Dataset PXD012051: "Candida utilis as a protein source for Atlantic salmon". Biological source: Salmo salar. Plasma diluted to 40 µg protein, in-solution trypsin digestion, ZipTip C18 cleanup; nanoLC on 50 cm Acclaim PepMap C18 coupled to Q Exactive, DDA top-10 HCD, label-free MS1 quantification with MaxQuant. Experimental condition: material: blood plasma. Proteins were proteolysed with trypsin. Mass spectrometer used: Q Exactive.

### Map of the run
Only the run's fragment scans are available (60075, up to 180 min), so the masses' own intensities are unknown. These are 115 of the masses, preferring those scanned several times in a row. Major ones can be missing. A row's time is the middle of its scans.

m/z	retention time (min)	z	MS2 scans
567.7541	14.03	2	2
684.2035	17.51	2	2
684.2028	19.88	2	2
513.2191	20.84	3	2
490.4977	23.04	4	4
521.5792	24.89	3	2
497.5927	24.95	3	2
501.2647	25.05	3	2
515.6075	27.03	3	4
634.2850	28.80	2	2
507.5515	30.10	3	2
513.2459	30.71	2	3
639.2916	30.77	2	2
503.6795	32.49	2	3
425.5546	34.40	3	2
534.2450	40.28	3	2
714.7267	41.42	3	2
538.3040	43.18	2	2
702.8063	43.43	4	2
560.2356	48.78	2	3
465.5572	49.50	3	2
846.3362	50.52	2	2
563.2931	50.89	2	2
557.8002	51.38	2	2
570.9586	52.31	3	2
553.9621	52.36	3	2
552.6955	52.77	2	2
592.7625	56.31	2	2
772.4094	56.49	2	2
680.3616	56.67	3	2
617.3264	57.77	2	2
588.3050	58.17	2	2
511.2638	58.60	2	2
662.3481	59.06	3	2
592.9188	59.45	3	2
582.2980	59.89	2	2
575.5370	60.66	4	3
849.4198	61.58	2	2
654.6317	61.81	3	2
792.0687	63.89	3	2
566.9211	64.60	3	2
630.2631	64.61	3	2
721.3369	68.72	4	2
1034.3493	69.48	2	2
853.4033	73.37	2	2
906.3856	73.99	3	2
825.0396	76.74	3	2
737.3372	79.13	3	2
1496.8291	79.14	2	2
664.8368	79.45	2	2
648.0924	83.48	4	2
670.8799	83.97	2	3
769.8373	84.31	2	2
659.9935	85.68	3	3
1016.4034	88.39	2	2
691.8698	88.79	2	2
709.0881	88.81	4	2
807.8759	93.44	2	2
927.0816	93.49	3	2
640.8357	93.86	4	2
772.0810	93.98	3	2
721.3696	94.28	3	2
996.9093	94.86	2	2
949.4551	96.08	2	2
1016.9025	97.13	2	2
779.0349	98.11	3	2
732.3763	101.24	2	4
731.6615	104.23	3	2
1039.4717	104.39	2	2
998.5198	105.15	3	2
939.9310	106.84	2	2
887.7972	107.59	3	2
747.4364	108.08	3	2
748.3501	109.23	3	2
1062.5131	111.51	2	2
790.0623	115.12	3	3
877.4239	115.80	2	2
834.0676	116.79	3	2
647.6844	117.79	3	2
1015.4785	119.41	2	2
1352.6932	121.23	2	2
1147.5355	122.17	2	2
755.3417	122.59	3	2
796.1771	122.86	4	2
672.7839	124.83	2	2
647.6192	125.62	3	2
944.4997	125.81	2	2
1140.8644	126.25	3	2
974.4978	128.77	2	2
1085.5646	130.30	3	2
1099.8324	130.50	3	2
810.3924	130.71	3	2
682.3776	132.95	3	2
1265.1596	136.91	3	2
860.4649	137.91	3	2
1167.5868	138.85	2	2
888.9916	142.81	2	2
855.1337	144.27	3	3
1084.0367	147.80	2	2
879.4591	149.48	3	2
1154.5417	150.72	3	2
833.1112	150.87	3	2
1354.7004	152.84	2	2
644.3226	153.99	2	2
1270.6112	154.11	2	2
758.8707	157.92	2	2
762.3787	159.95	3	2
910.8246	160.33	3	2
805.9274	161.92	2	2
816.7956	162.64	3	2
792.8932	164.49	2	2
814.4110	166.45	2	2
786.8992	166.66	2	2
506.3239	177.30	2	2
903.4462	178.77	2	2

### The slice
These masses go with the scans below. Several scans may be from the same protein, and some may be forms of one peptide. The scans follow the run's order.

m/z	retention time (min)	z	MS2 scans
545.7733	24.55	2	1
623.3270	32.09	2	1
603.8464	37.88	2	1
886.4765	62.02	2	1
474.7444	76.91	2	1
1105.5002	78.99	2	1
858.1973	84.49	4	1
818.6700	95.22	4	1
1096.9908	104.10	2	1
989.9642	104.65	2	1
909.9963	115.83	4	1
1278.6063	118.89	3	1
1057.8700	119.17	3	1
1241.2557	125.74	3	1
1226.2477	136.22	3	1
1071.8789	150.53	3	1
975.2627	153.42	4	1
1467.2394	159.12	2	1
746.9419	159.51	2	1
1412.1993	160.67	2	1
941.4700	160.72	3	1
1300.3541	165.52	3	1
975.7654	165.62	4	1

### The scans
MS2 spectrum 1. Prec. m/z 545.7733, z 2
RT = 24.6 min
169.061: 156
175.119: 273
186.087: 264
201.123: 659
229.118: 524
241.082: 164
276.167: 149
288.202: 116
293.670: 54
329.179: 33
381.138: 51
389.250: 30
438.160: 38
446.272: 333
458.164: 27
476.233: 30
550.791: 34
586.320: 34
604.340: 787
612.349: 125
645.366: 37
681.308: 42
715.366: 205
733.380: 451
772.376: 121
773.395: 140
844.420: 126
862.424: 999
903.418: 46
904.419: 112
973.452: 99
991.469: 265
Sequence: VEEEGTGITR (prob. 99%)
From: Alpha-2-macroglobulin isoform X2 (LOC106612536, A0ABM3FAW6)
Identified fragments:
169.061: 156 "unknown"
175.119: 273 "y1"
186.087: 264 "unknown"
201.123: 659 "a2"
229.118: 524 "b2"
241.082: 164 "unknown"
276.167: 149 "y2"
288.202: 116 "unknown"
293.670: 54 "y6-H2O++"
329.179: 33 "internal GTGI"
381.138: 51 "unknown"
389.250: 30 "y3"
438.160: 38 "unknown"
446.272: 333 "y4"
458.164: 27 "unknown"
476.233: 30 "unknown"
550.791: 34 "unknown"
586.320: 34 "unknown"
604.340: 787 "y6"
612.349: 125 "unknown"
645.366: 37 "unknown"
681.308: 42 "unknown"
715.366: 205 "y7-H2O"
733.380: 451 "y7"
772.376: 121 "unknown"
773.395: 140 "unknown"
844.420: 126 "y8-H2O"
862.424: 999 "y8"
903.418: 46 "unknown"
904.419: 112 "unknown"
973.452: 99 "y9-H2O"
991.469: 265 "y9"

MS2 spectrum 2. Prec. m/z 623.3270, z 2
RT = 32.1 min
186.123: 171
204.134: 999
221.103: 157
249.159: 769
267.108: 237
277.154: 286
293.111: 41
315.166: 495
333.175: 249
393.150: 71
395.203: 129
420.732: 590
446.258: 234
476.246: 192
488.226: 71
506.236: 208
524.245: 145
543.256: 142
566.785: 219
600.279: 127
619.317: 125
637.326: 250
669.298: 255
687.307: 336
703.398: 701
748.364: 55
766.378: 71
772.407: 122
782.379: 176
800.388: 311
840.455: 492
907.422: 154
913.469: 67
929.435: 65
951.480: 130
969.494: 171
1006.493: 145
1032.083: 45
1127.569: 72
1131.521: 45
Sequence: IYEHGSIIEGK (prob. 99%)
From: Alpha-2-macroglobulin isoform X2 (LOC106612536, A0ABM3FAW6)
Identified fragments:
186.123: 171 "y2-H2O"
204.134: 999 "y2"
221.103: 157 "unknown"
249.159: 769 "a2"
267.108: 237 "internal EH"
277.154: 286 "b2"
293.111: 41 "internal YE"
315.166: 495 "y3-H2O"
333.175: 249 "y3"
393.150: 71 "unknown"
395.203: 129 "internal HGSI"
420.732: 590 "y8++"
446.258: 234 "y4"
476.246: 192 "y9-H2O++"
488.226: 71 "unknown"
506.236: 208 "unknown"
524.245: 145 "unknown"
543.256: 142 "b4"
566.785: 219 "y10++"
600.279: 127 "b5"
619.317: 125 "unknown"
637.326: 250 "unknown"
669.298: 255 "b6-H2O"
687.307: 336 "b6"
703.398: 701 "y7"
748.364: 55 "unknown"
766.378: 71 "unknown"
772.407: 122 "unknown"
782.379: 176 "b7-H2O"
800.388: 311 "b7"
840.455: 492 "y8"
907.422: 154 "unknown"
913.469: 67 "b8"
929.435: 65 "unknown"
951.480: 130 "y9-H2O"
969.494: 171 "y9"
1006.493: 145 "unknown"
1032.083: 45 "unknown"
1127.569: 72 "unknown"
1131.521: 45 "unknown"

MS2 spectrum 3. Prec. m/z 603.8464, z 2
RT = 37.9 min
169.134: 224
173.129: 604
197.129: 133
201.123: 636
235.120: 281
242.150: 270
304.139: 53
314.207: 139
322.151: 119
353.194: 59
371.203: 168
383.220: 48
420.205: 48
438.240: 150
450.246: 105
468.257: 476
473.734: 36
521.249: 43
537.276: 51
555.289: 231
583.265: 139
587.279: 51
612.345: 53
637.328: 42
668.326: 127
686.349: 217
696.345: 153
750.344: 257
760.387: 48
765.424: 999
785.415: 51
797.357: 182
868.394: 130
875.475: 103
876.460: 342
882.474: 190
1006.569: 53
Sequence: SLIQPISPHSK (prob. 99%)
From: Alpha-2-macroglobulin isoform X2 (LOC106612536, A0ABM3FAW6)
Identified fragments:
169.134: 224 "unknown"
173.129: 604 "a2"
197.129: 133 "unknown"
201.123: 636 "b2"
235.120: 281 "internal PH"
242.150: 270 "internal IQ"
304.139: 53 "internal SPH-H2O"
314.207: 139 "b3"
322.151: 119 "internal SPH"
353.194: 59 "y3-H2O"
371.203: 168 "y3"
383.220: 48 "y7++"
420.205: 48 "unknown"
438.240: 150 "y8-H2O++"
450.246: 105 "y4-H2O"
468.257: 476 "y4"
473.734: 36 "unknown"
521.249: 43 "unknown"
537.276: 51 "y5-H2O"
555.289: 231 "y5"
583.265: 139 "unknown"
587.279: 51 "unknown"
612.345: 53 "unknown"
637.328: 42 "unknown"
668.326: 127 "unknown"
686.349: 217 "unknown"
696.345: 153 "unknown"
750.344: 257 "unknown"
760.387: 48 "unknown"
765.424: 999 "y7"
785.415: 51 "unknown"
797.357: 182 "unknown"
868.394: 130 "unknown"
875.475: 103 "y8-H2O"
876.460: 342 "y8-NH3"
882.474: 190 "unknown"
1006.569: 53 "y9"

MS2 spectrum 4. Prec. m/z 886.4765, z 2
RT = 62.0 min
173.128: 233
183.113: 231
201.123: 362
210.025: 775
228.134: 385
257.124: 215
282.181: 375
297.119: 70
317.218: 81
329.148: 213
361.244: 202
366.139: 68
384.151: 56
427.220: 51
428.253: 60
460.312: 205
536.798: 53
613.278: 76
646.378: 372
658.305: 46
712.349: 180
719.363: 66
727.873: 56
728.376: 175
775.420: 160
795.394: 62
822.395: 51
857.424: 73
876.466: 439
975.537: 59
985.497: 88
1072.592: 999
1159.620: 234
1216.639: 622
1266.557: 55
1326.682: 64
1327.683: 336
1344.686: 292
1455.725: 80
Sequence: VTVQQGSPVTEGEVTLK (prob. 99%)
From: Alpha-2-macroglobulin isoform X2 (LOC106612536, A0ABM3FAW6)
Identified fragments:
173.128: 233 "a2"
183.113: 231 "b2-H2O"
201.123: 362 "b2"
210.025: 775 "unknown"
228.134: 385 "internal VQ"
257.124: 215 "internal QQ"
282.181: 375 "b3-H2O"
297.119: 70 "unknown"
317.218: 81 "unknown"
329.148: 213 "unknown"
361.244: 202 "y3"
366.139: 68 "unknown"
384.151: 56 "unknown"
427.220: 51 "internal PVTE"
428.253: 60 "b4"
460.312: 205 "y4"
536.798: 53 "y10++"
613.278: 76 "unknown"
646.378: 372 "y6"
658.305: 46 "unknown"
712.349: 180 "unknown"
719.363: 66 "unknown"
727.873: 56 "y14-H2O++"
728.376: 175 "y14-NH3++"
775.420: 160 "y7"
795.394: 62 "unknown"
822.395: 51 "unknown"
857.424: 73 "unknown"
876.466: 439 "y8"
975.537: 59 "y9"
985.497: 88 "unknown"
1072.592: 999 "y10"
1159.620: 234 "y11"
1216.639: 622 "y12"
1266.557: 55 "unknown"
1326.682: 64 "y13-H2O"
1327.683: 336 "y13-NH3"
1344.686: 292 "y13"
1455.725: 80 "y14-NH3"

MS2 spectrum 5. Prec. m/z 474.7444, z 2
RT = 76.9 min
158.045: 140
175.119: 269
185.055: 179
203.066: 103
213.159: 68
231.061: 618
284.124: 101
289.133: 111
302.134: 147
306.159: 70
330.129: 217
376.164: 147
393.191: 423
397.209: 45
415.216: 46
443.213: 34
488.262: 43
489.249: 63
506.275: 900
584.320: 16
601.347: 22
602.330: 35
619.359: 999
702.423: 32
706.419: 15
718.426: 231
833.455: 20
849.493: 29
Sequence: N[+0.9840]DVLISMR (prob. 99%)
From: Alpha-2-macroglobulin isoform X2 (LOC106612536, A0ABM3FAW6)
Identified fragments:
158.045: 140 "unknown"
175.119: 269 "y1"
185.055: 179 "unknown"
203.066: 103 "a2"
213.159: 68 "internal VL"
231.061: 618 "b2"
284.124: 101 "unknown"
289.133: 111 "y2-NH3"
302.134: 147 "a3"
306.159: 70 "y2"
330.129: 217 "b3"
376.164: 147 "y3-NH3"
393.191: 423 "y3"
397.209: 45 "unknown"
415.216: 46 "a4"
443.213: 34 "b4"
488.262: 43 "y4-H2O"
489.249: 63 "y4-NH3"
506.275: 900 "y4"
584.320: 16 "unknown"
601.347: 22 "y5-H2O"
602.330: 35 "y5-NH3"
619.359: 999 "y5"
702.423: 32 "unknown"
706.419: 15 "unknown"
718.426: 231 "y6"
833.455: 20 "y7"
849.493: 29 "unknown"

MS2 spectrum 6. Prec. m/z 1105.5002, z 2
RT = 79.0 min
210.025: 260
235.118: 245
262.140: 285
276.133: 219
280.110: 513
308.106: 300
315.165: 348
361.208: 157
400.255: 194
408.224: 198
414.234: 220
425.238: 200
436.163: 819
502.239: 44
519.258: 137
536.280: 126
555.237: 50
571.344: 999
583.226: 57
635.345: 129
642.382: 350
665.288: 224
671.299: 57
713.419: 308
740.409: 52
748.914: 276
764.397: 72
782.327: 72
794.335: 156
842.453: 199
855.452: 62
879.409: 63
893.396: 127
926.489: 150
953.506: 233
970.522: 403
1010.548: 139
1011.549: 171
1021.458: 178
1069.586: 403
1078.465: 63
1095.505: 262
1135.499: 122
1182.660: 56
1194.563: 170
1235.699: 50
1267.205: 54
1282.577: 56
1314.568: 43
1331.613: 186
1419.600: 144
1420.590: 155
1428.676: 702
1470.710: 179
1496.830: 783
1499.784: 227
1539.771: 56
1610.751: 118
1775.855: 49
Sequence: C[+57.0215]FQFQAPHVESDEVQNFK (prob. 99%)
From: Alpha-2-macroglobulin isoform X2 (LOC106612536, A0ABM3FAW6)
Identified fragments:
210.025: 260 "unknown"
235.118: 245 "unknown"
262.140: 285 "unknown"
276.133: 219 "unknown"
280.110: 513 "a2"
308.106: 300 "b2"
315.165: 348 "unknown"
361.208: 157 "unknown"
400.255: 194 "unknown"
408.224: 198 "y3"
414.234: 220 "unknown"
425.238: 200 "unknown"
436.163: 819 "b3"
502.239: 44 "unknown"
519.258: 137 "y4-NH3"
536.280: 126 "y4"
555.237: 50 "a4"
571.344: 999 "unknown"
583.226: 57 "b4"
635.345: 129 "y5"
642.382: 350 "unknown"
665.288: 224 "internal PHVESD"
671.299: 57 "unknown"
713.419: 308 "unknown"
740.409: 52 "unknown"
748.914: 276 "unknown"
764.397: 72 "y6"
782.327: 72 "b6"
794.335: 156 "unknown"
842.453: 199 "unknown"
855.452: 62 "unknown"
879.409: 63 "y7"
893.396: 127 "b15-NH3++"
926.489: 150 "unknown"
953.506: 233 "unknown"
970.522: 403 "unknown"
1010.548: 139 "unknown"
1011.549: 171 "unknown"
1021.458: 178 "unknown"
1069.586: 403 "unknown"
1078.465: 63 "y9-NH3"
1095.505: 262 "y9"
1135.499: 122 "unknown"
1182.660: 56 "unknown"
1194.563: 170 "y10"
1235.699: 50 "unknown"
1267.205: 54 "unknown"
1282.577: 56 "unknown"
1314.568: 43 "b11-NH3"
1331.613: 186 "y11"
1419.600: 144 "unknown"
1420.590: 155 "unknown"
1428.676: 702 "y12"
1470.710: 179 "unknown"
1496.830: 783 "unknown"
1499.784: 227 "unknown"
1539.771: 56 "unknown"
1610.751: 118 "y14-NH3"
1775.855: 49 "unknown"

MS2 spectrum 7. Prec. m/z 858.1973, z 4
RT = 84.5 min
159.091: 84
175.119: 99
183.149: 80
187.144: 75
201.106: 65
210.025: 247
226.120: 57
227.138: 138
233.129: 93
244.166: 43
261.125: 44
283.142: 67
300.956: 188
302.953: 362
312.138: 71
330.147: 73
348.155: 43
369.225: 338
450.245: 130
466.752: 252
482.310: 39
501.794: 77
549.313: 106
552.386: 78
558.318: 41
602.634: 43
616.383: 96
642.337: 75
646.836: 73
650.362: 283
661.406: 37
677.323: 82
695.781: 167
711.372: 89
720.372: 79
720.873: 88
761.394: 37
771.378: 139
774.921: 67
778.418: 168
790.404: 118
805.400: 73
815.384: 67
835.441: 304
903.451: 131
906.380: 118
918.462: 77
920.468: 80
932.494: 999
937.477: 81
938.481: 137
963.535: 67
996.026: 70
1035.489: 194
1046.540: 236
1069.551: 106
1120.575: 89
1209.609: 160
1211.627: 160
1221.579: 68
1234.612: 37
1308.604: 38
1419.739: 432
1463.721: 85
Sequence: KVM[+15.9949]IKPYSPMTFVQTDKPIYNPGQTVQFR (prob. 98%)
From: Alpha-2-macroglobulin isoform X2 (LOC106612536, A0ABM3FAW6)
Identified fragments:
159.091: 84 "unknown"
175.119: 99 "y1"
183.149: 80 "unknown"
187.144: 75 "unknown"
201.106: 65 "unknown"
210.025: 247 "unknown"
226.120: 57 "unknown"
227.138: 138 "unknown"
233.129: 93 "unknown"
244.166: 43 "unknown"
261.125: 44 "internal M[+15.9949]I"
283.142: 67 "internal PGQ"
300.956: 188 "unknown"
302.953: 362 "unknown"
312.138: 71 "internal PMT-H2O"
330.147: 73 "internal PMT"
348.155: 43 "internal PYS"
369.225: 338 "unknown"
450.245: 130 "y3"
466.752: 252 "y8++"
482.310: 39 "unknown"
501.794: 77 "unknown"
549.313: 106 "y4"
552.386: 78 "b5-CH4SO"
558.318: 41 "unknown"
602.634: 43 "unknown"
616.383: 96 "b5"
642.337: 75 "unknown"
646.836: 73 "b11++"
650.362: 283 "y5"
661.406: 37 "unknown"
677.323: 82 "unknown"
695.781: 167 "unknown"
711.372: 89 "b12-H2O++"
720.372: 79 "b12++"
720.873: 88 "b12++ isotope"
761.394: 37 "y6-NH3"
771.378: 139 "unknown"
774.921: 67 "unknown"
778.418: 168 "y6"
790.404: 118 "unknown"
805.400: 73 "unknown"
815.384: 67 "unknown"
835.441: 304 "y7"
903.451: 131 "unknown"
906.380: 118 "unknown"
918.462: 77 "unknown"
920.468: 80 "unknown"
932.494: 999 "y8"
937.477: 81 "y16-H2O++"
938.481: 137 "unknown"
963.535: 67 "b8"
996.026: 70 "y17++"
1035.489: 194 "unknown"
1046.540: 236 "y9"
1069.551: 106 "y18++"
1120.575: 89 "unknown"
1209.609: 160 "y10"
1211.627: 160 "unknown"
1221.579: 68 "unknown"
1234.612: 37 "unknown"
1308.604: 38 "unknown"
1419.739: 432 "y12"
1463.721: 85 "unknown"
Apparently also in the isolation window: KFTGDEIQYGQSWTYEC[+57.0215]LPPR, charge 3, m/z 859.07; its peaks: 369.23 = y3; 482.31 = y4; 642.34 = y5; 771.38 = y6; 1035.49 = y8; 1308.60 = y10

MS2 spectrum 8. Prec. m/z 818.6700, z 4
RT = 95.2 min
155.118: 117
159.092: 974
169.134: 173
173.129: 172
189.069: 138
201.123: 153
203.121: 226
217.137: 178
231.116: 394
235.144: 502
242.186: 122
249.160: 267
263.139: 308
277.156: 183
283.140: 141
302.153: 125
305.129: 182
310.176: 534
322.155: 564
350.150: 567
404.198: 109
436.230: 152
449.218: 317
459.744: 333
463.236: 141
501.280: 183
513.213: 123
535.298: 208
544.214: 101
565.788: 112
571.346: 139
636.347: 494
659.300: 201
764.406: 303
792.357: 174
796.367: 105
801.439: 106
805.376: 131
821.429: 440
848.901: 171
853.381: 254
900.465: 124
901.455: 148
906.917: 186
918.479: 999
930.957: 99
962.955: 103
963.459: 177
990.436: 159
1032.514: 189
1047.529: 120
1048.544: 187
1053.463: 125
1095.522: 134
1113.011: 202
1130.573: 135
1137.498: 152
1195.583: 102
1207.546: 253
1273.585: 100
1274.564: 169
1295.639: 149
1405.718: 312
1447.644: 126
Sequence: VMIKPYSPMTFVQTDKPIYNPGQTVNFR (prob. 90%)
From: a variant or close relative of Alpha-2-macroglobulin isoform X2 (LOC106612536, A0ABM3FAW6)
Identified fragments:
155.118: 117 "unknown"
159.092: 974 "unknown"
169.134: 173 "unknown"
173.129: 172 "unknown"
189.069: 138 "unknown"
201.123: 153 "unknown"
203.121: 226 "a2"
217.137: 178 "unknown"
231.116: 394 "b2"
235.144: 502 "unknown"
242.186: 122 "unknown"
249.160: 267 "unknown"
263.139: 308 "unknown"
277.156: 183 "unknown"
283.140: 141 "internal PGQ"
302.153: 125 "unknown"
305.129: 182 "unknown"
310.176: 534 "unknown"
322.155: 564 "unknown"
350.150: 567 "unknown"
404.198: 109 "unknown"
436.230: 152 "y3"
449.218: 317 "unknown"
459.744: 333 "y8++"
463.236: 141 "unknown"
501.280: 183 "unknown"
513.213: 123 "unknown"
535.298: 208 "y4"
544.214: 101 "unknown"
565.788: 112 "b10-H2O++"
571.346: 139 "unknown"
636.347: 494 "y5"
659.300: 201 "unknown"
764.406: 303 "y6"
792.357: 174 "unknown"
796.367: 105 "unknown"
801.439: 106 "b7-H2O"
805.376: 131 "unknown"
821.429: 440 "y7"
848.901: 171 "unknown"
853.381: 254 "unknown"
900.465: 124 "y8-H2O"
901.455: 148 "y8-NH3"
906.917: 186 "unknown"
918.479: 999 "y8"
930.957: 99 "y16-NH3++"
962.955: 103 "unknown"
963.459: 177 "unknown"
990.436: 159 "unknown"
1032.514: 189 "y9"
1047.529: 120 "b9"
1048.544: 187 "unknown"
1053.463: 125 "unknown"
1095.522: 134 "unknown"
1113.011: 202 "unknown"
1130.573: 135 "b10-H2O"
1137.498: 152 "unknown"
1195.583: 102 "y10"
1207.546: 253 "unknown"
1273.585: 100 "unknown"
1274.564: 169 "unknown"
1295.639: 149 "b11"
1405.718: 312 "y12"
1447.644: 126 "unknown"

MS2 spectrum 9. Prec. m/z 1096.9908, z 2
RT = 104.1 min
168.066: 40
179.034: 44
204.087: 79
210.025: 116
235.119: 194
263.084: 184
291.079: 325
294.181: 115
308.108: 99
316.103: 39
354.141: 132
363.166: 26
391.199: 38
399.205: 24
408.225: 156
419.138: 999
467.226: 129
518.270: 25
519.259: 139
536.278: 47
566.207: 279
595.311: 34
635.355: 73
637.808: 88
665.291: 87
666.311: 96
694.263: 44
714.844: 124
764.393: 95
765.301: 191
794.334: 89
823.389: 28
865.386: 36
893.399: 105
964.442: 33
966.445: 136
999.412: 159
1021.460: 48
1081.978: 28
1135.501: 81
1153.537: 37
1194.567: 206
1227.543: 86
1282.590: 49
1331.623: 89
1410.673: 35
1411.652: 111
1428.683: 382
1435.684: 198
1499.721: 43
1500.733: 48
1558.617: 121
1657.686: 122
Compared with scan 6, this peptide measures about 17.02 Da lighter. The peaks in common include scan 6's y3, y4, y5, y6, y10, y11 and y12. Moved by the same mass: scan 6's b2 to 291.08, b3 to 419.14, b4 to 566.21, b6 to 765.30.
Sequence: C[+39.9949]FQFQAPHVESDEVQNFK (prob. 75%); or something unlisted (prob. 25%)
From: Alpha-2-macroglobulin isoform X2 (LOC106612536, A0ABM3FAW6), if the peptide is right
Identified fragments:
168.066: 40 "unknown"
179.034: 44 "unknown"
204.087: 79 "unknown"
210.025: 116 "unknown"
235.119: 194 "internal PH"
263.084: 184 "a2"
291.079: 325 "b2"
294.181: 115 "y2"
308.108: 99 "unknown"
316.103: 39 "unknown"
354.141: 132 "unknown"
363.166: 26 "unknown"
391.199: 38 "y3-NH3"
399.205: 24 "unknown"
408.225: 156 "y3"
419.138: 999 "b3"
467.226: 129 "unknown"
518.270: 25 "y4-H2O"
519.259: 139 "y4-NH3"
536.278: 47 "y4"
566.207: 279 "b4"
595.311: 34 "unknown"
635.355: 73 "y5"
637.808: 88 "unknown"
665.291: 87 "internal PHVESD"
666.311: 96 "y11++"
694.263: 44 "b5"
714.844: 124 "y12++"
764.393: 95 "y6"
765.301: 191 "b6"
794.334: 89 "unknown"
823.389: 28 "unknown"
865.386: 36 "unknown"
893.399: 105 "unknown"
964.442: 33 "unknown"
966.445: 136 "y8"
999.412: 159 "b8"
1021.460: 48 "unknown"
1081.978: 28 "unknown"
1135.501: 81 "unknown"
1153.537: 37 "unknown"
1194.567: 206 "y10"
1227.543: 86 "b10"
1282.590: 49 "unknown"
1331.623: 89 "y11"
1410.673: 35 "y12-H2O"
1411.652: 111 "y12-NH3"
1428.683: 382 "y12"
1435.684: 198 "unknown"
1499.721: 43 "y13"
1500.733: 48 "y13 isotope"
1558.617: 121 "b13"
1657.686: 122 "b14"

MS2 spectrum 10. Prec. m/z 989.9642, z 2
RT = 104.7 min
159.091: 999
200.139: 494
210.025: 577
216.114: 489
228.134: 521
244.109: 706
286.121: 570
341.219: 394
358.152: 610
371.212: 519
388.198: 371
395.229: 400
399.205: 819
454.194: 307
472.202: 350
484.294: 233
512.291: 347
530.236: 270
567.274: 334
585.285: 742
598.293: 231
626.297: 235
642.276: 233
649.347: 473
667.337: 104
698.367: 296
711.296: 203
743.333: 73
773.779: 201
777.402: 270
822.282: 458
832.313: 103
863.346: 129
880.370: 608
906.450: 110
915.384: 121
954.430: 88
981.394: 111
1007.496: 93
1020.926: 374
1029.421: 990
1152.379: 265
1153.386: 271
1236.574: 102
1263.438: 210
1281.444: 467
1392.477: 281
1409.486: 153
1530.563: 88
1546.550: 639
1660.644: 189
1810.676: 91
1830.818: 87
Sequence: EDINLIVSNTPEAENTGY (prob. 90%)
From: Alpha-2-macroglobulin isoform X2 (LOC106612536, A0ABM3FAW6)
Identified fragments:
159.091: 999 "unknown"
200.139: 494 "unknown"
210.025: 577 "unknown"
216.114: 489 "unknown"
228.134: 521 "unknown"
244.109: 706 "unknown"
286.121: 570 "unknown"
341.219: 394 "unknown"
358.152: 610 "unknown"
371.212: 519 "unknown"
388.198: 371 "unknown"
395.229: 400 "unknown"
399.205: 819 "unknown"
454.194: 307 "y4"
472.202: 350 "b4"
484.294: 233 "unknown"
512.291: 347 "unknown"
530.236: 270 "unknown"
567.274: 334 "b5-H2O"
585.285: 742 "b5"
598.293: 231 "unknown"
626.297: 235 "unknown"
642.276: 233 "unknown"
649.347: 473 "unknown"
667.337: 104 "unknown"
698.367: 296 "b6"
711.296: 203 "unknown"
743.333: 73 "unknown"
773.779: 201 "unknown"
777.402: 270 "unknown"
822.282: 458 "unknown"
832.313: 103 "unknown"
863.346: 129 "y8-NH3"
880.370: 608 "y8"
906.450: 110 "unknown"
915.384: 121 "unknown"
954.430: 88 "unknown"
981.394: 111 "unknown"
1007.496: 93 "unknown"
1020.926: 374 "unknown"
1029.421: 990 "unknown"
1152.379: 265 "unknown"
1153.386: 271 "unknown"
1236.574: 102 "unknown"
1263.438: 210 "unknown"
1281.444: 467 "unknown"
1392.477: 281 "unknown"
1409.486: 153 "unknown"
1530.563: 88 "unknown"
1546.550: 639 "unknown"
1660.644: 189 "unknown"
1810.676: 91 "unknown"
1830.818: 87 "unknown"

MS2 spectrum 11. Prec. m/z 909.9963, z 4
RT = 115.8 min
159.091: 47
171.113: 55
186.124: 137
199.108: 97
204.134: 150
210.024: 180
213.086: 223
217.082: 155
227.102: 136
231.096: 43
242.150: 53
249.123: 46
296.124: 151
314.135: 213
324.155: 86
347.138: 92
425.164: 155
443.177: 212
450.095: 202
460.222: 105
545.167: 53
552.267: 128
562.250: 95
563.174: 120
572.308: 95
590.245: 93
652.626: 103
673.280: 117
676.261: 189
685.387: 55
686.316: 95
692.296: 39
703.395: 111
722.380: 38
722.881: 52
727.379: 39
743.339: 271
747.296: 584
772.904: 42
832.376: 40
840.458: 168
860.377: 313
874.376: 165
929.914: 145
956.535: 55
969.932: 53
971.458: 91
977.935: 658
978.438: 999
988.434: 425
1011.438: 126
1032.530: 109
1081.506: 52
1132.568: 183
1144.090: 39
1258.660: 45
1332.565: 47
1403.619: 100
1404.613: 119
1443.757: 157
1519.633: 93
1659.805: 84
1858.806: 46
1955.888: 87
Sequence: SEVKQIALSYVIGKLTFVDTPTIYEHGSIIEGK at M+1 (prob. 90%)
From: Alpha-2-macroglobulin isoform X2 (LOC106612536, A0ABM3FAW6)
Identified fragments:
159.091: 47 "unknown"
171.113: 55 "unknown"
186.124: 137 "y2-H2O"
199.108: 97 "unknown"
204.134: 150 "y2"
210.024: 180 "unknown"
213.086: 223 "unknown"
217.082: 155 "b2"
227.102: 136 "unknown"
231.096: 43 "unknown"
242.150: 53 "unknown"
249.123: 46 "unknown"
296.124: 151 "unknown"
314.135: 213 "unknown"
324.155: 86 "unknown"
347.138: 92 "unknown"
425.164: 155 "unknown"
443.177: 212 "unknown"
450.095: 202 "unknown"
460.222: 105 "unknown"
545.167: 53 "unknown"
552.267: 128 "unknown"
562.250: 95 "unknown"
563.174: 120 "unknown"
572.308: 95 "b5"
590.245: 93 "unknown"
652.626: 103 "unknown"
673.280: 117 "unknown"
676.261: 189 "unknown"
685.387: 55 "b6"
686.316: 95 "unknown"
692.296: 39 "unknown"
703.395: 111 "y7"
722.380: 38 "y13++"
722.881: 52 "y13++ isotope"
727.379: 39 "unknown"
743.339: 271 "unknown"
747.296: 584 "unknown"
772.904: 42 "y14++"
832.376: 40 "unknown"
840.458: 168 "y8"
860.377: 313 "unknown"
874.376: 165 "unknown"
929.914: 145 "unknown"
956.535: 55 "b9"
969.932: 53 "unknown"
971.458: 91 "unknown"
977.935: 658 "unknown"
978.438: 999 "unknown"
988.434: 425 "unknown"
1011.438: 126 "unknown"
1032.530: 109 "unknown"
1081.506: 52 "unknown"
1132.568: 183 "y10"
1144.090: 39 "y21-H2O++"
1258.660: 45 "unknown"
1332.565: 47 "unknown"
1403.619: 100 "unknown"
1404.613: 119 "unknown"
1443.757: 157 "y13"
1519.633: 93 "unknown"
1659.805: 84 "y15"
1858.806: 46 "unknown"
1955.888: 87 "unknown"

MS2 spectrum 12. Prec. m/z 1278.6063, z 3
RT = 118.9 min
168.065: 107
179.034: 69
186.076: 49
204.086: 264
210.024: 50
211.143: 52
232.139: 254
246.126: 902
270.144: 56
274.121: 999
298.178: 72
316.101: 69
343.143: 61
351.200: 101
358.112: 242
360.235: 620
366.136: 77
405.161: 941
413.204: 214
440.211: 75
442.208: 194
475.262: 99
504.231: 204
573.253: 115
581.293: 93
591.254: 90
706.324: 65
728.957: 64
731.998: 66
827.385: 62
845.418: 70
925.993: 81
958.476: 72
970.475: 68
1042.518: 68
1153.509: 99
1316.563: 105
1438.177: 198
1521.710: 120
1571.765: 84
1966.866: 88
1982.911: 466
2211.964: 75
Sequence: C[+57.0215]IMVSVTPAPSLDYTLTPLNDVQYSSC[+57.0215]LC[+57.0215]AN[+0.9840]GRK at M+2 (prob. 90%)
From: a variant or close relative of Alpha-2-macroglobulin isoform X2 (LOC106612536, A0ABM3FAW6)
Identified fragments:
168.065: 107 "unknown"
179.034: 69 "unknown"
186.076: 49 "unknown"
204.086: 264 "unknown"
210.024: 50 "unknown"
211.143: 52 "internal PL"
232.139: 254 "unknown"
246.126: 902 "a2"
270.144: 56 "internal TPA"
274.121: 999 "b2"
298.178: 72 "internal VTP"
316.101: 69 "unknown"
343.143: 61 "unknown"
351.200: 101 "unknown"
358.112: 242 "unknown"
360.235: 620 "y3"
366.136: 77 "unknown"
405.161: 941 "b3"
413.204: 214 "internal PSLD"
440.211: 75 "internal PLND"
442.208: 194 "unknown"
475.262: 99 "y4"
504.231: 204 "b4"
573.253: 115 "b5-H2O"
581.293: 93 "internal PAPSLD"
591.254: 90 "b5"
706.324: 65 "y6"
728.957: 64 "unknown"
731.998: 66 "unknown"
827.385: 62 "unknown"
845.418: 70 "unknown"
925.993: 81 "unknown"
958.476: 72 "unknown"
970.475: 68 "unknown"
1042.518: 68 "unknown"
1153.509: 99 "y10"
1316.563: 105 "y11"
1438.177: 198 "unknown"
1521.710: 120 "unknown"
1571.765: 84 "y28++"
1966.866: 88 "unknown"
1982.911: 466 "y17"
2211.964: 75 "unknown"

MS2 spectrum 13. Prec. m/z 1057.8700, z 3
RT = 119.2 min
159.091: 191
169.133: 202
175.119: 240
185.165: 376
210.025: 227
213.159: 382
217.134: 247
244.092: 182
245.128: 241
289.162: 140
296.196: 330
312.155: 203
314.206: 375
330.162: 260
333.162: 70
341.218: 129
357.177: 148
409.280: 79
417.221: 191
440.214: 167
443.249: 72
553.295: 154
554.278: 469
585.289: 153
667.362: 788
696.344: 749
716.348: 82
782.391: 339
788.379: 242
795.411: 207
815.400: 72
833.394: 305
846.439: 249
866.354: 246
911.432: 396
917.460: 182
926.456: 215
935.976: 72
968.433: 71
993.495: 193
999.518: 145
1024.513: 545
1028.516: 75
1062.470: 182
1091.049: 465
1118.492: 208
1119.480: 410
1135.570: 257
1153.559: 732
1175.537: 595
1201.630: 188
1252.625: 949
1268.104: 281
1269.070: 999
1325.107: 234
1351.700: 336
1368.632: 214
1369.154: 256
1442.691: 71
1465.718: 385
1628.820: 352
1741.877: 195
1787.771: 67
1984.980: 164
Sequence: VITLDTNFSPVN[+0.9840]QLYNVVELEDIHQNR (prob. 55%); or VITLDTNFSPVNQ[+0.9840]LYNVVELEDIHQNR (prob. 40%)
From: Alpha-2-macroglobulin isoform X2 (LOC106612536, A0ABM3FAW6)
Identified fragments for the leading candidate:
159.091: 191 "unknown"
169.133: 202 "unknown"
175.119: 240 "y1"
185.165: 376 "a2"
210.025: 227 "unknown"
213.159: 382 "b2"
217.134: 247 "unknown"
244.092: 182 "internal N[+0.9840]Q"
245.128: 241 "unknown"
289.162: 140 "y2"
296.196: 330 "b3-H2O"
312.155: 203 "internal PVN[+0.9840]"
314.206: 375 "b3"
330.162: 260 "unknown"
333.162: 70 "unknown"
341.218: 129 "unknown"
357.177: 148 "internal N[+0.9840]QL"
409.280: 79 "b4-H2O"
417.221: 191 "y3"
440.214: 167 "internal PVN[+0.9840]Q"
443.249: 72 "internal ITLD"
553.295: 154 "internal PVN[+0.9840]QL"
554.278: 469 "y4"
585.289: 153 "unknown"
667.362: 788 "y5"
696.344: 749 "unknown"
716.348: 82 "unknown"
782.391: 339 "y6"
788.379: 242 "unknown"
795.411: 207 "unknown"
815.400: 72 "unknown"
833.394: 305 "unknown"
846.439: 249 "unknown"
866.354: 246 "unknown"
911.432: 396 "y7"
917.460: 182 "unknown"
926.456: 215 "unknown"
935.976: 72 "unknown"
968.433: 71 "unknown"
993.495: 193 "unknown"
999.518: 145 "unknown"
1024.513: 545 "y8"
1028.516: 75 "unknown"
1062.470: 182 "unknown"
1091.049: 465 "y18++"
1118.492: 208 "unknown"
1119.480: 410 "unknown"
1135.570: 257 "unknown"
1153.559: 732 "y9"
1175.537: 595 "unknown"
1201.630: 188 "unknown"
1252.625: 949 "y10"
1268.104: 281 "unknown"
1269.070: 999 "unknown"
1325.107: 234 "unknown"
1351.700: 336 "y11"
1368.632: 214 "unknown"
1369.154: 256 "unknown"
1442.691: 71 "unknown"
1465.718: 385 "y12"
1628.820: 352 "y13"
1741.877: 195 "y14"
1787.771: 67 "unknown"
1984.980: 164 "y16"

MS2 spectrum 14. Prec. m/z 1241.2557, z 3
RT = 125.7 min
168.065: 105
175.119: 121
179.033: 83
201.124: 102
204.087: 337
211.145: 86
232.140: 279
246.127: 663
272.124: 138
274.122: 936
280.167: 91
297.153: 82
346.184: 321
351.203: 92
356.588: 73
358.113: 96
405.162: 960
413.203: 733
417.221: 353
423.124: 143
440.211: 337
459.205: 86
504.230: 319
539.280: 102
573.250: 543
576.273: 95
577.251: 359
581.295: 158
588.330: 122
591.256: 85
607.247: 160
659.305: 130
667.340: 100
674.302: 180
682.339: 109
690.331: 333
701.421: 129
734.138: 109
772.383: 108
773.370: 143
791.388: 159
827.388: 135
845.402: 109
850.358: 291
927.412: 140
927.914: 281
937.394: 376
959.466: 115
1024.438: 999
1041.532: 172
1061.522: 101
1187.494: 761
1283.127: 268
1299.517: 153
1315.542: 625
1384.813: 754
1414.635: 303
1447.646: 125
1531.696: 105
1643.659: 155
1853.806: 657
Sequence: C[+57.0215]IMVSVTPAP[+15.9949]SLDYTLTPLNDVQYSSC[+57.0215]LC[+57.0215]ANGR at M+3 (prob. 90%); or C[+57.0215]IMVSVTP[+15.9949]APSLDYTLTPLNDVQYSSC[+57.0215]LC[+57.0215]ANGR at M+3 (prob. 10%)
From: a variant or close relative of Alpha-2-macroglobulin isoform X2 (LOC106612536, A0ABM3FAW6)
Identified fragments for the leading candidate:
168.065: 105 "unknown"
175.119: 121 "y1"
179.033: 83 "unknown"
201.124: 102 "internal VT"
204.087: 337 "unknown"
211.145: 86 "internal PL"
232.140: 279 "y2"
246.127: 663 "a2"
272.124: 138 "internal AP[+15.9949]S"
274.122: 936 "b2"
280.167: 91 "unknown"
297.153: 82 "unknown"
346.184: 321 "y3"
351.203: 92 "unknown"
356.588: 73 "unknown"
358.113: 96 "unknown"
405.162: 960 "b3"
413.203: 733 "unknown"
417.221: 353 "y4"
423.124: 143 "unknown"
440.211: 337 "internal PLND"
459.205: 86 "internal LC[+57.0215]AN"
504.230: 319 "b4"
539.280: 102 "internal PLNDV"
573.250: 543 "b5-H2O"
576.273: 95 "unknown"
577.251: 359 "y5"
581.295: 158 "unknown"
588.330: 122 "unknown"
591.256: 85 "b5"
607.247: 160 "unknown"
659.305: 130 "unknown"
667.340: 100 "internal PLNDVQ"
674.302: 180 "unknown"
682.339: 109 "unknown"
690.331: 333 "b6"
701.421: 129 "unknown"
734.138: 109 "unknown"
772.383: 108 "unknown"
773.370: 143 "b7-H2O"
791.388: 159 "b7"
827.388: 135 "unknown"
845.402: 109 "unknown"
850.358: 291 "y7"
927.412: 140 "y16++"
927.914: 281 "y16++ isotope"
937.394: 376 "y8"
959.466: 115 "b9"
1024.438: 999 "y9"
1041.532: 172 "unknown"
1061.522: 101 "unknown"
1187.494: 761 "y10"
1283.127: 268 "unknown"
1299.517: 153 "unknown"
1315.542: 625 "y11"
1384.813: 754 "unknown"
1414.635: 303 "y12"
1447.646: 125 "unknown"
1531.696: 105 "unknown"
1643.659: 155 "y14"
1853.806: 657 "y16"

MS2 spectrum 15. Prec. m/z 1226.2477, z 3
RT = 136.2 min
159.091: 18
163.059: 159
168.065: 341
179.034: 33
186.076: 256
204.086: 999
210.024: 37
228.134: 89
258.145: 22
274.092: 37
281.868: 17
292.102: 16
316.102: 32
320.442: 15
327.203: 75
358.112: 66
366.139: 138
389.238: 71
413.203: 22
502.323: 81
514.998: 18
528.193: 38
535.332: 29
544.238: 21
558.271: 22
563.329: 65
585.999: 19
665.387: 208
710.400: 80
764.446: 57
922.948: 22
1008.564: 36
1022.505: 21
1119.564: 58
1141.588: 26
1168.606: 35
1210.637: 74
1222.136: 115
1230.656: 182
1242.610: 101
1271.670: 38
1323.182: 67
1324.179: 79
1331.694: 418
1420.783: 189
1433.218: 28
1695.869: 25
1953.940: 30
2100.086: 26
Sequence: INVVHFNNTPISDMLVYLLEK plus an N-glycan near 1216 Da; its composition is open, taking the precursor as the M+1 isotope peak (prob. 90%)
From: Alpha-2-macroglobulin isoform X2 (LOC106612536, A0ABM3FAW6)
Identified fragments:
159.091: 18 "unknown"
163.059: 159 "unknown"
168.065: 341 "HexNAc-2H2O oxonium"
179.034: 33 "unknown"
186.076: 256 "HexNAc-H2O oxonium"
204.086: 999 "HexNAc oxonium"
210.024: 37 "unknown"
228.134: 89 "b2"
258.145: 22 "y2-H2O"
274.092: 37 "unknown"
281.868: 17 "unknown"
292.102: 16 "unknown"
316.102: 32 "unknown"
320.442: 15 "unknown"
327.203: 75 "b3"
358.112: 66 "unknown"
366.139: 138 "HexHexNAc oxonium"
389.238: 71 "y3"
413.203: 22 "internal PISD"
502.323: 81 "y4"
514.998: 18 "unknown"
528.193: 38 "Hex2HexNAc oxonium"
535.332: 29 "a5"
544.238: 21 "unknown"
558.271: 22 "unknown"
563.329: 65 "b5"
585.999: 19 "unknown"
665.387: 208 "y5"
710.400: 80 "b6"
764.446: 57 "y6"
922.948: 22 "unknown"
1008.564: 36 "unknown"
1022.505: 21 "b9-NH3"
1119.564: 58 "b10-NH3"
1141.588: 26 "unknown"
1168.606: 35 "unknown"
1210.637: 74 "y10"
1222.136: 115 "unknown"
1230.656: 182 "unknown"
1242.610: 101 "unknown"
1271.670: 38 "unknown"
1323.182: 67 "unknown"
1324.179: 79 "unknown"
1331.694: 418 "Y1++"
1420.783: 189 "y12"
1433.218: 28 "Y2++"
1695.869: 25 "b15"
1953.940: 30 "unknown"
2100.086: 26 "unknown"

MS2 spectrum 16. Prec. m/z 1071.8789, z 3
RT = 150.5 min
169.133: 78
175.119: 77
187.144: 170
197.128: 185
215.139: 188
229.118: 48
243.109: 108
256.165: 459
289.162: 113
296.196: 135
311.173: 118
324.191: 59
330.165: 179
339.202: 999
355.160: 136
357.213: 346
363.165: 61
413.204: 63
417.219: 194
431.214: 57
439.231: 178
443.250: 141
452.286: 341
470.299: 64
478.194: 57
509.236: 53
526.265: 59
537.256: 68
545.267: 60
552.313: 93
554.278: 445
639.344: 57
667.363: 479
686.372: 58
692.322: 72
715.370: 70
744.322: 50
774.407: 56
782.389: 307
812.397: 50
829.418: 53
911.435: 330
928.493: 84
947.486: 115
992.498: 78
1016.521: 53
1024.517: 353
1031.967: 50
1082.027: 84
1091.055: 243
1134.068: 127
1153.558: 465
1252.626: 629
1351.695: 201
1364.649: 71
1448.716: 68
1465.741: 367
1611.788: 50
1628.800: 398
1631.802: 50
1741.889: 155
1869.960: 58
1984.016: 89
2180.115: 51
Sequence: [+43.0058]-VITLDTNFSPVNQLYNVVELEDIHQNR (prob. 90%)
From: Alpha-2-macroglobulin isoform X2 (LOC106612536, A0ABM3FAW6)
Identified fragments:
169.133: 78 "internal PV-CO"
175.119: 77 "y1"
187.144: 170 "internal IT-CO"
197.128: 185 "internal PV"
215.139: 188 "internal IT"
229.118: 48 "internal LD"
243.109: 108 "internal NQ"
256.165: 459 "b2"
289.162: 113 "y2"
296.196: 135 "unknown"
311.173: 118 "internal PVN"
324.191: 59 "unknown"
330.165: 179 "internal TLD"
339.202: 999 "b3-H2O"
355.160: 136 "unknown"
357.213: 346 "b3"
363.165: 61 "internal TNF"
413.204: 63 "unknown"
417.219: 194 "y3"
431.214: 57 "internal TLDT"
439.231: 178 "internal PVNQ"
443.250: 141 "internal ITLD"
452.286: 341 "b4-H2O"
470.299: 64 "b4"
478.194: 57 "internal DTNF"
509.236: 53 "unknown"
526.265: 59 "unknown"
537.256: 68 "y4-NH3"
545.267: 60 "unknown"
552.313: 93 "internal PVNQL"
554.278: 445 "y4"
639.344: 57 "unknown"
667.363: 479 "y5"
686.372: 58 "b6"
692.322: 72 "unknown"
715.370: 70 "unknown"
744.322: 50 "unknown"
774.407: 56 "unknown"
782.389: 307 "y6"
812.397: 50 "unknown"
829.418: 53 "unknown"
911.435: 330 "y7"
928.493: 84 "unknown"
947.486: 115 "b8"
992.498: 78 "y16++"
1016.521: 53 "unknown"
1024.517: 353 "y8"
1031.967: 50 "unknown"
1082.027: 84 "unknown"
1091.055: 243 "unknown"
1134.068: 127 "y19++"
1153.558: 465 "y9"
1252.626: 629 "y10"
1351.695: 201 "y11"
1364.649: 71 "unknown"
1448.716: 68 "y12-NH3"
1465.741: 367 "y12"
1611.788: 50 "y13-NH3"
1628.800: 398 "y13"
1631.802: 50 "unknown"
1741.889: 155 "y14"
1869.960: 58 "y15"
1984.016: 89 "unknown"
2180.115: 51 "y18"

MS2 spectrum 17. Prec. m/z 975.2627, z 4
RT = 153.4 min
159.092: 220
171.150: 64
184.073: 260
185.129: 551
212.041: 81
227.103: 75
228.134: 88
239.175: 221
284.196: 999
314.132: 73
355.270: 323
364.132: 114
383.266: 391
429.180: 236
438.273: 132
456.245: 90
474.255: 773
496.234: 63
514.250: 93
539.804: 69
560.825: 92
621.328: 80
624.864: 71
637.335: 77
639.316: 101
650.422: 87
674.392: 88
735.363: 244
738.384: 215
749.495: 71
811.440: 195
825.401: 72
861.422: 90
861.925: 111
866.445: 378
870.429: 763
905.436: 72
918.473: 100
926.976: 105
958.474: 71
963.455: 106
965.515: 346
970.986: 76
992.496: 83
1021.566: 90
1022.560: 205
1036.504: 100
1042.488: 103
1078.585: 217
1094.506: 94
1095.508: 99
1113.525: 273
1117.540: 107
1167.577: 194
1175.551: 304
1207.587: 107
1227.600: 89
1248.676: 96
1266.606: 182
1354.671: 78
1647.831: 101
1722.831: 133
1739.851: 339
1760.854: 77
Sequence: LAVVPEMAPLLQVLVYSMLPSETVIAYSM[+15.9949]NFPTEK at M+1 (prob. 30%); or LAVVPEMAPLLQVLVYSM[+15.9949]LPSETVIAYSMNFPTEK at M+1 (prob. 25%); or something unlisted (prob. 45%)
From: a variant or close relative of Alpha-2-macroglobulin isoform X2 (LOC106612536, A0ABM3FAW6), if the peptide is right
Identified fragments for the leading candidate:
159.092: 220 "unknown"
171.150: 64 "unknown"
184.073: 260 "unknown"
185.129: 551 "b2"
212.041: 81 "unknown"
227.103: 75 "unknown"
228.134: 88 "unknown"
239.175: 221 "unknown"
284.196: 999 "b3"
314.132: 73 "unknown"
355.270: 323 "a4"
364.132: 114 "unknown"
383.266: 391 "b4"
429.180: 236 "internal PEMA"
438.273: 132 "unknown"
456.245: 90 "y4-H2O"
474.255: 773 "y4"
496.234: 63 "unknown"
514.250: 93 "internal PSETV"
539.804: 69 "unknown"
560.825: 92 "unknown"
621.328: 80 "y5"
624.864: 71 "unknown"
637.335: 77 "unknown"
639.316: 101 "internal PEMAPL"
650.422: 87 "unknown"
674.392: 88 "unknown"
735.363: 244 "y6"
738.384: 215 "unknown"
749.495: 71 "unknown"
811.440: 195 "b8"
825.401: 72 "unknown"
861.422: 90 "unknown"
861.925: 111 "unknown"
866.445: 378 "unknown"
870.429: 763 "unknown"
905.436: 72 "y8-CH4SO"
918.473: 100 "unknown"
926.976: 105 "unknown"
958.474: 71 "unknown"
963.455: 106 "y17-NH3++"
965.515: 346 "unknown"
970.986: 76 "unknown"
992.496: 83 "unknown"
1021.566: 90 "b10"
1022.560: 205 "unknown"
1036.504: 100 "unknown"
1042.488: 103 "unknown"
1078.585: 217 "unknown"
1094.506: 94 "unknown"
1095.508: 99 "unknown"
1113.525: 273 "unknown"
1117.540: 107 "unknown"
1167.577: 194 "unknown"
1175.551: 304 "unknown"
1207.587: 107 "unknown"
1227.600: 89 "unknown"
1248.676: 96 "unknown"
1266.606: 182 "unknown"
1354.671: 78 "unknown"
1647.831: 101 "unknown"
1722.831: 133 "unknown"
1739.851: 339 "unknown"
1760.854: 77 "unknown"

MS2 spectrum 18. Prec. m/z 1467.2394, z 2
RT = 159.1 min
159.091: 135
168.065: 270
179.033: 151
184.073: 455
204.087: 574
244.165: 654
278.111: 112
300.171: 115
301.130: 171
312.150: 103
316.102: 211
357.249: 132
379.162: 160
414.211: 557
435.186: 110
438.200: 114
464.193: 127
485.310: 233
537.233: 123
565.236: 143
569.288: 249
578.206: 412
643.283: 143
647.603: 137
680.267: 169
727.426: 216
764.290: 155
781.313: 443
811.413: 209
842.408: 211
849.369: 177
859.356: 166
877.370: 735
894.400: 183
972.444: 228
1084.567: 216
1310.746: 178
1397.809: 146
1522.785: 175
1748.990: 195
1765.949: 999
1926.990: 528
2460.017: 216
Sequence: TDTYNWLLC[+57.0215]PTGEALIEEVELQLPK at M+1 (prob. 90%)
From: a variant or close relative of Alpha-2-macroglobulin isoform X2 (LOC106612536, A0ABM3FAW6)
Identified fragments:
159.091: 135 "Imm-W"
168.065: 270 "unknown"
179.033: 151 "unknown"
184.073: 455 "unknown"
204.087: 574 "unknown"
244.165: 654 "y2"
278.111: 112 "internal YN"
300.171: 115 "internal WL"
301.130: 171 "internal NW"
312.150: 103 "unknown"
316.102: 211 "unknown"
357.249: 132 "y3"
379.162: 160 "internal TYN"
414.211: 557 "internal NWL"
435.186: 110 "unknown"
438.200: 114 "unknown"
464.193: 127 "internal YNW"
485.310: 233 "y4"
537.233: 123 "unknown"
565.236: 143 "internal TYNW"
569.288: 249 "internal PTGEAL"
578.206: 412 "b5-NH3"
643.283: 143 "unknown"
647.603: 137 "unknown"
680.267: 169 "unknown"
727.426: 216 "y6"
764.290: 155 "b6-NH3"
781.313: 443 "b6"
811.413: 209 "unknown"
842.408: 211 "unknown"
849.369: 177 "unknown"
859.356: 166 "unknown"
877.370: 735 "b7-NH3"
894.400: 183 "b7"
972.444: 228 "unknown"
1084.567: 216 "y9"
1310.746: 178 "y11"
1397.809: 146 "unknown"
1522.785: 175 "unknown"
1748.990: 195 "unknown"
1765.949: 999 "y16"
1926.990: 528 "unknown"
2460.017: 216 "unknown"

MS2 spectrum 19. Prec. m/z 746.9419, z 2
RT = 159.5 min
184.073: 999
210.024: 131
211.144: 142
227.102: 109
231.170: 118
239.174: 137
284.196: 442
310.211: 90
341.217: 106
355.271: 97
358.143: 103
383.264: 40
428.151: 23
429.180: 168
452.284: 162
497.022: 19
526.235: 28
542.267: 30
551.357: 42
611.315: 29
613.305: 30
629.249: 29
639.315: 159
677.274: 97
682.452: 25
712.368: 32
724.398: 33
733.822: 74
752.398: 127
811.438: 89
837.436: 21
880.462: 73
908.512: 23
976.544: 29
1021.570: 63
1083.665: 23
Sequence: LAVVPEMAPLLQVL (prob. 85%); or something unlisted (prob. 15%)
From: a variant or close relative of Alpha-2-macroglobulin isoform X2 (LOC106612536, A0ABM3FAW6)
Identified fragments:
184.073: 999 "unknown"
210.024: 131 "unknown"
211.144: 142 "unknown"
227.102: 109 "unknown"
231.170: 118 "y2"
239.174: 137 "unknown"
284.196: 442 "b3"
310.211: 90 "unknown"
341.217: 106 "y3-H2O"
355.271: 97 "a4"
358.143: 103 "unknown"
383.264: 40 "b4"
428.151: 23 "unknown"
429.180: 168 "unknown"
452.284: 162 "unknown"
497.022: 19 "unknown"
526.235: 28 "unknown"
542.267: 30 "unknown"
551.357: 42 "unknown"
611.315: 29 "unknown"
613.305: 30 "unknown"
629.249: 29 "unknown"
639.315: 159 "unknown"
677.274: 97 "unknown"
682.452: 25 "y6"
712.368: 32 "unknown"
724.398: 33 "unknown"
733.822: 74 "unknown"
752.398: 127 "unknown"
811.438: 89 "b8"
837.436: 21 "unknown"
880.462: 73 "unknown"
908.512: 23 "unknown"
976.544: 29 "unknown"
1021.570: 63 "b10"
1083.665: 23 "unknown"

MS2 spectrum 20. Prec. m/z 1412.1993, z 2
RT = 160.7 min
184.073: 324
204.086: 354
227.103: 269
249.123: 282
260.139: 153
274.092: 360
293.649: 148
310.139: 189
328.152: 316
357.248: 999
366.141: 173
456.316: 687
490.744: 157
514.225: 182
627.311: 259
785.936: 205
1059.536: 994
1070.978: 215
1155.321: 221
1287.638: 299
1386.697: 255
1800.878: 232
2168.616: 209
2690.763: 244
Sequence: TFFPETWIWDLVEVGESGSADVPLK at M+1 (prob. 90%)
From: a variant or close relative of Alpha-2-macroglobulin isoform X2 (LOC106612536, A0ABM3FAW6)
Identified fragments:
184.073: 324 "unknown"
204.086: 354 "unknown"
227.103: 269 "internal PE"
249.123: 282 "b2"
260.139: 153 "unknown"
274.092: 360 "unknown"
293.649: 148 "unknown"
310.139: 189 "internal PET-H2O"
328.152: 316 "internal PET"
357.248: 999 "y3"
366.141: 173 "unknown"
456.316: 687 "y4"
490.744: 157 "unknown"
514.225: 182 "internal PETW"
627.311: 259 "internal PETWI"
785.936: 205 "unknown"
1059.536: 994 "y11"
1070.978: 215 "unknown"
1155.321: 221 "unknown"
1287.638: 299 "y13"
1386.697: 255 "y14"
1800.878: 232 "y17"
2168.616: 209 "unknown"
2690.763: 244 "unknown"

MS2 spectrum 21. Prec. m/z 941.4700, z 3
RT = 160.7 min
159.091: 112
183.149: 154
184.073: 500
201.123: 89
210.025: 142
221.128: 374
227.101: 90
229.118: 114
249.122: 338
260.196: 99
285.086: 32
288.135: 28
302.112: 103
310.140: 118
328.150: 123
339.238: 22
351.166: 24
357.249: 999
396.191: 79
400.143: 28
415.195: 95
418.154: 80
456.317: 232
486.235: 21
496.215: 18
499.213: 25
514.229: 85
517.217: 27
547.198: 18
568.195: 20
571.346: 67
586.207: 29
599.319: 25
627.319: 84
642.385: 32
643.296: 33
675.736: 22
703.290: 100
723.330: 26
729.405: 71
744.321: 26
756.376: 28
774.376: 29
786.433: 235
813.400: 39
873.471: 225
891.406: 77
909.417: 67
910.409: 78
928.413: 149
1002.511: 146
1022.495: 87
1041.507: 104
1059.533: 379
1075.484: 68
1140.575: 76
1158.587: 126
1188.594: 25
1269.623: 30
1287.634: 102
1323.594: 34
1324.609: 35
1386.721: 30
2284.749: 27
Sequence: TFFPETWIWDLVEVGESGSADVPLK (prob. 99%)
From: a variant or close relative of Alpha-2-macroglobulin isoform X2 (LOC106612536, A0ABM3FAW6)
Identified fragments:
159.091: 112 "Imm-W"
183.149: 154 "unknown"
184.073: 500 "unknown"
201.123: 89 "internal DL-CO"
210.025: 142 "unknown"
221.128: 374 "a2"
227.101: 90 "internal PE"
229.118: 114 "internal DL"
249.122: 338 "b2"
260.196: 99 "y2"
285.086: 32 "unknown"
288.135: 28 "internal TW"
302.112: 103 "internal WD"
310.140: 118 "internal PET-H2O"
328.150: 123 "internal PET"
339.238: 22 "y3-H2O"
351.166: 24 "unknown"
357.249: 999 "y3"
396.191: 79 "b3"
400.143: 28 "unknown"
415.195: 95 "internal IWD"
418.154: 80 "unknown"
456.317: 232 "y4"
486.235: 21 "unknown"
496.215: 18 "unknown"
499.213: 25 "unknown"
514.229: 85 "internal PETW"
517.217: 27 "unknown"
547.198: 18 "unknown"
568.195: 20 "unknown"
571.346: 67 "y5"
586.207: 29 "unknown"
599.319: 25 "unknown"
627.319: 84 "unknown"
642.385: 32 "y6"
643.296: 33 "unknown"
675.736: 22 "unknown"
703.290: 100 "unknown"
723.330: 26 "b6"
729.405: 71 "y7"
744.321: 26 "unknown"
756.376: 28 "unknown"
774.376: 29 "unknown"
786.433: 235 "y8"
813.400: 39 "unknown"
873.471: 225 "y9"
891.406: 77 "b7-H2O"
909.417: 67 "b7"
910.409: 78 "unknown"
928.413: 149 "unknown"
1002.511: 146 "y10"
1022.495: 87 "b8"
1041.507: 104 "y11-H2O"
1059.533: 379 "y11"
1075.484: 68 "unknown"
1140.575: 76 "y12-H2O"
1158.587: 126 "y12"
1188.594: 25 "unknown"
1269.623: 30 "y13-H2O"
1287.634: 102 "y13"
1323.594: 34 "b10"
1324.609: 35 "b10 isotope"
1386.721: 30 "y14"
2284.749: 27 "unknown"

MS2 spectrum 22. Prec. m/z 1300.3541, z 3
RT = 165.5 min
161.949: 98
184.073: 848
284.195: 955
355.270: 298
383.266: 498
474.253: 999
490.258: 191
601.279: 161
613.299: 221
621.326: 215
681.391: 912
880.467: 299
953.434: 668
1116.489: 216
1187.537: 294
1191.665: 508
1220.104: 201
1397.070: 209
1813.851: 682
Sequence: LAVVPEMAPLLQVLVYSM[+15.9949]LPSETVIAYSMNFPTEK at M+2 (prob. 50%); or LAVVPEM[+15.9949]APLLQVLVYSMLPSETVIAYSMNFPTEK at M+2 (prob. 5%); or something unlisted (prob. 45%)
From: a variant or close relative of Alpha-2-macroglobulin isoform X2 (LOC106612536, A0ABM3FAW6), if the peptide is right
Identified fragments for the leading candidate:
161.949: 98 "unknown"
184.073: 848 "unknown"
284.195: 955 "b3"
355.270: 298 "a4"
383.266: 498 "b4"
474.253: 999 "y4"
490.258: 191 "unknown"
601.279: 161 "unknown"
613.299: 221 "unknown"
621.326: 215 "y5"
681.391: 912 "unknown"
880.467: 299 "unknown"
953.434: 668 "y8"
1116.489: 216 "y9"
1187.537: 294 "y10"
1191.665: 508 "unknown"
1220.104: 201 "unknown"
1397.070: 209 "unknown"
1813.851: 682 "y16"

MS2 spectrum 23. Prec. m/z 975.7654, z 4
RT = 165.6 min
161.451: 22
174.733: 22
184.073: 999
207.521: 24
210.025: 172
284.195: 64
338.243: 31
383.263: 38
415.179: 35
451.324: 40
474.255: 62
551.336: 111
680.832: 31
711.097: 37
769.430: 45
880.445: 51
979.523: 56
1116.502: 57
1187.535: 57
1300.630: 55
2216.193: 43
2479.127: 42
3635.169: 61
Sequence: LAVVPEMAPLLQVLVYSM[+15.9949]LPSETVIAYSMNFPTEK at M+3 (prob. 30%); or LAVVPEM[+15.9949]APLLQVLVYSMLPSETVIAYSMNFPTEK at M+3 (prob. 25%); or something unlisted (prob. 45%)
From: a variant or close relative of Alpha-2-macroglobulin isoform X2 (LOC106612536, A0ABM3FAW6), if the peptide is right
Identified fragments for the leading candidate:
161.451: 22 "unknown"
174.733: 22 "unknown"
184.073: 999 "unknown"
207.521: 24 "unknown"
210.025: 172 "unknown"
284.195: 64 "b3"
338.243: 31 "unknown"
383.263: 38 "b4"
415.179: 35 "unknown"
451.324: 40 "unknown"
474.255: 62 "y4"
551.336: 111 "unknown"
680.832: 31 "unknown"
711.097: 37 "unknown"
769.430: 45 "unknown"
880.445: 51 "unknown"
979.523: 56 "unknown"
1116.502: 57 "y9"
1187.535: 57 "y10"
1300.630: 55 "y11"
2216.193: 43 "unknown"
2479.127: 42 "unknown"
3635.169: 61 "unknown"

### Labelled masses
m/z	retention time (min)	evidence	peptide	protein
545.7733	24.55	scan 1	VEEEGTGITR	Alpha-2-macroglobulin isoform X2 (A0ABM3FAW6)
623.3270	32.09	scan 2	IYEHGSIIEGK	Alpha-2-macroglobulin isoform X2 (A0ABM3FAW6)
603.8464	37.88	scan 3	SLIQPISPHSK	Alpha-2-macroglobulin isoform X2 (A0ABM3FAW6)
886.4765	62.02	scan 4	VTVQQGSPVTEGEVTLK	Alpha-2-macroglobulin isoform X2 (A0ABM3FAW6)
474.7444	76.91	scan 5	N[+0.9840]DVLISMR	Alpha-2-macroglobulin isoform X2 (A0ABM3FAW6)
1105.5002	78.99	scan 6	C[+57.0215]FQFQAPHVESDEVQNFK	Alpha-2-macroglobulin isoform X2 (A0ABM3FAW6)
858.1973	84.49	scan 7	KVM[+15.9949]IKPYSPMTFVQTDKPIYNPGQTVQFR	Alpha-2-macroglobulin isoform X2 (A0ABM3FAW6)
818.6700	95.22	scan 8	VMIKPYSPMTFVQTDKPIYNPGQTVNFR	a variant or close relative of Alpha-2-macroglobulin isoform X2 (A0ABM3FAW6)
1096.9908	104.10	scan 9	C[+39.9949]FQFQAPHVESDEVQNFK (uncertain)	Alpha-2-macroglobulin isoform X2 (A0ABM3FAW6), if the peptide is right
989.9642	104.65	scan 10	EDINLIVSNTPEAENTGY	Alpha-2-macroglobulin isoform X2 (A0ABM3FAW6)
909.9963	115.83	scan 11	SEVKQIALSYVIGKLTFVDTPTIYEHGSIIEGK at M+1	Alpha-2-macroglobulin isoform X2 (A0ABM3FAW6)
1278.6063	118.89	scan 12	C[+57.0215]IMVSVTPAPSLDYTLTPLNDVQYSSC[+57.0215]LC[+57.0215]AN[+0.9840]GRK at M+2	a variant or close relative of Alpha-2-macroglobulin isoform X2 (A0ABM3FAW6)
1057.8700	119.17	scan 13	VITLDTNFSPVN[+0.9840]QLYNVVELEDIHQNR (site uncertain)	Alpha-2-macroglobulin isoform X2 (A0ABM3FAW6)
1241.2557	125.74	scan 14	C[+57.0215]IMVSVTPAP[+15.9949]SLDYTLTPLNDVQYSSC[+57.0215]LC[+57.0215]ANGR at M+3 (site uncertain)	a variant or close relative of Alpha-2-macroglobulin isoform X2 (A0ABM3FAW6)
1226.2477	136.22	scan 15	INVVHFNNTPISDMLVYLLEK, glycosylated (about 1216 Da of glycan, composition uncertain), taking the precursor as the M+1 isotope peak	Alpha-2-macroglobulin isoform X2 (A0ABM3FAW6)
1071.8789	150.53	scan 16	[+43.0058]-VITLDTNFSPVNQLYNVVELEDIHQNR	Alpha-2-macroglobulin isoform X2 (A0ABM3FAW6)
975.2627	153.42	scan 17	LAVVPEMAPLLQVLVYSMLPSETVIAYSM[+15.9949]NFPTEK at M+1 (only a guess)	a variant or close relative of Alpha-2-macroglobulin isoform X2 (A0ABM3FAW6), if the peptide is right
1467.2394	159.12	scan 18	TDTYNWLLC[+57.0215]PTGEALIEEVELQLPK at M+1	a variant or close relative of Alpha-2-macroglobulin isoform X2 (A0ABM3FAW6)
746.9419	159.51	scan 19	LAVVPEMAPLLQVL	a variant or close relative of Alpha-2-macroglobulin isoform X2 (A0ABM3FAW6)
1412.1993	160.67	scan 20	TFFPETWIWDLVEVGESGSADVPLK at M+1	a variant or close relative of Alpha-2-macroglobulin isoform X2 (A0ABM3FAW6)
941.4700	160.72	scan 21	TFFPETWIWDLVEVGESGSADVPLK	a variant or close relative of Alpha-2-macroglobulin isoform X2 (A0ABM3FAW6)
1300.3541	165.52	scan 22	LAVVPEMAPLLQVLVYSM[+15.9949]LPSETVIAYSMNFPTEK at M+2 (uncertain)	a variant or close relative of Alpha-2-macroglobulin isoform X2 (A0ABM3FAW6), if the peptide is right
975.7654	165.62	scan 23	LAVVPEMAPLLQVLVYSM[+15.9949]LPSETVIAYSMNFPTEK at M+3 (only a guess)	a variant or close relative of Alpha-2-macroglobulin isoform X2 (A0ABM3FAW6), if the peptide is right

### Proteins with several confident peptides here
- Scans 1, 2, 3, 4, 5, 6, 7, 8, 10, 11, 12, 13, 14, 15, 16, 18, 19, 20 and 21: 17 peptides of Alpha-2-macroglobulin isoform X2 (LOC106612536, A0ABM3FAW6) or of its close relatives. Scans 9, 17, 22 and 23 may belong here too.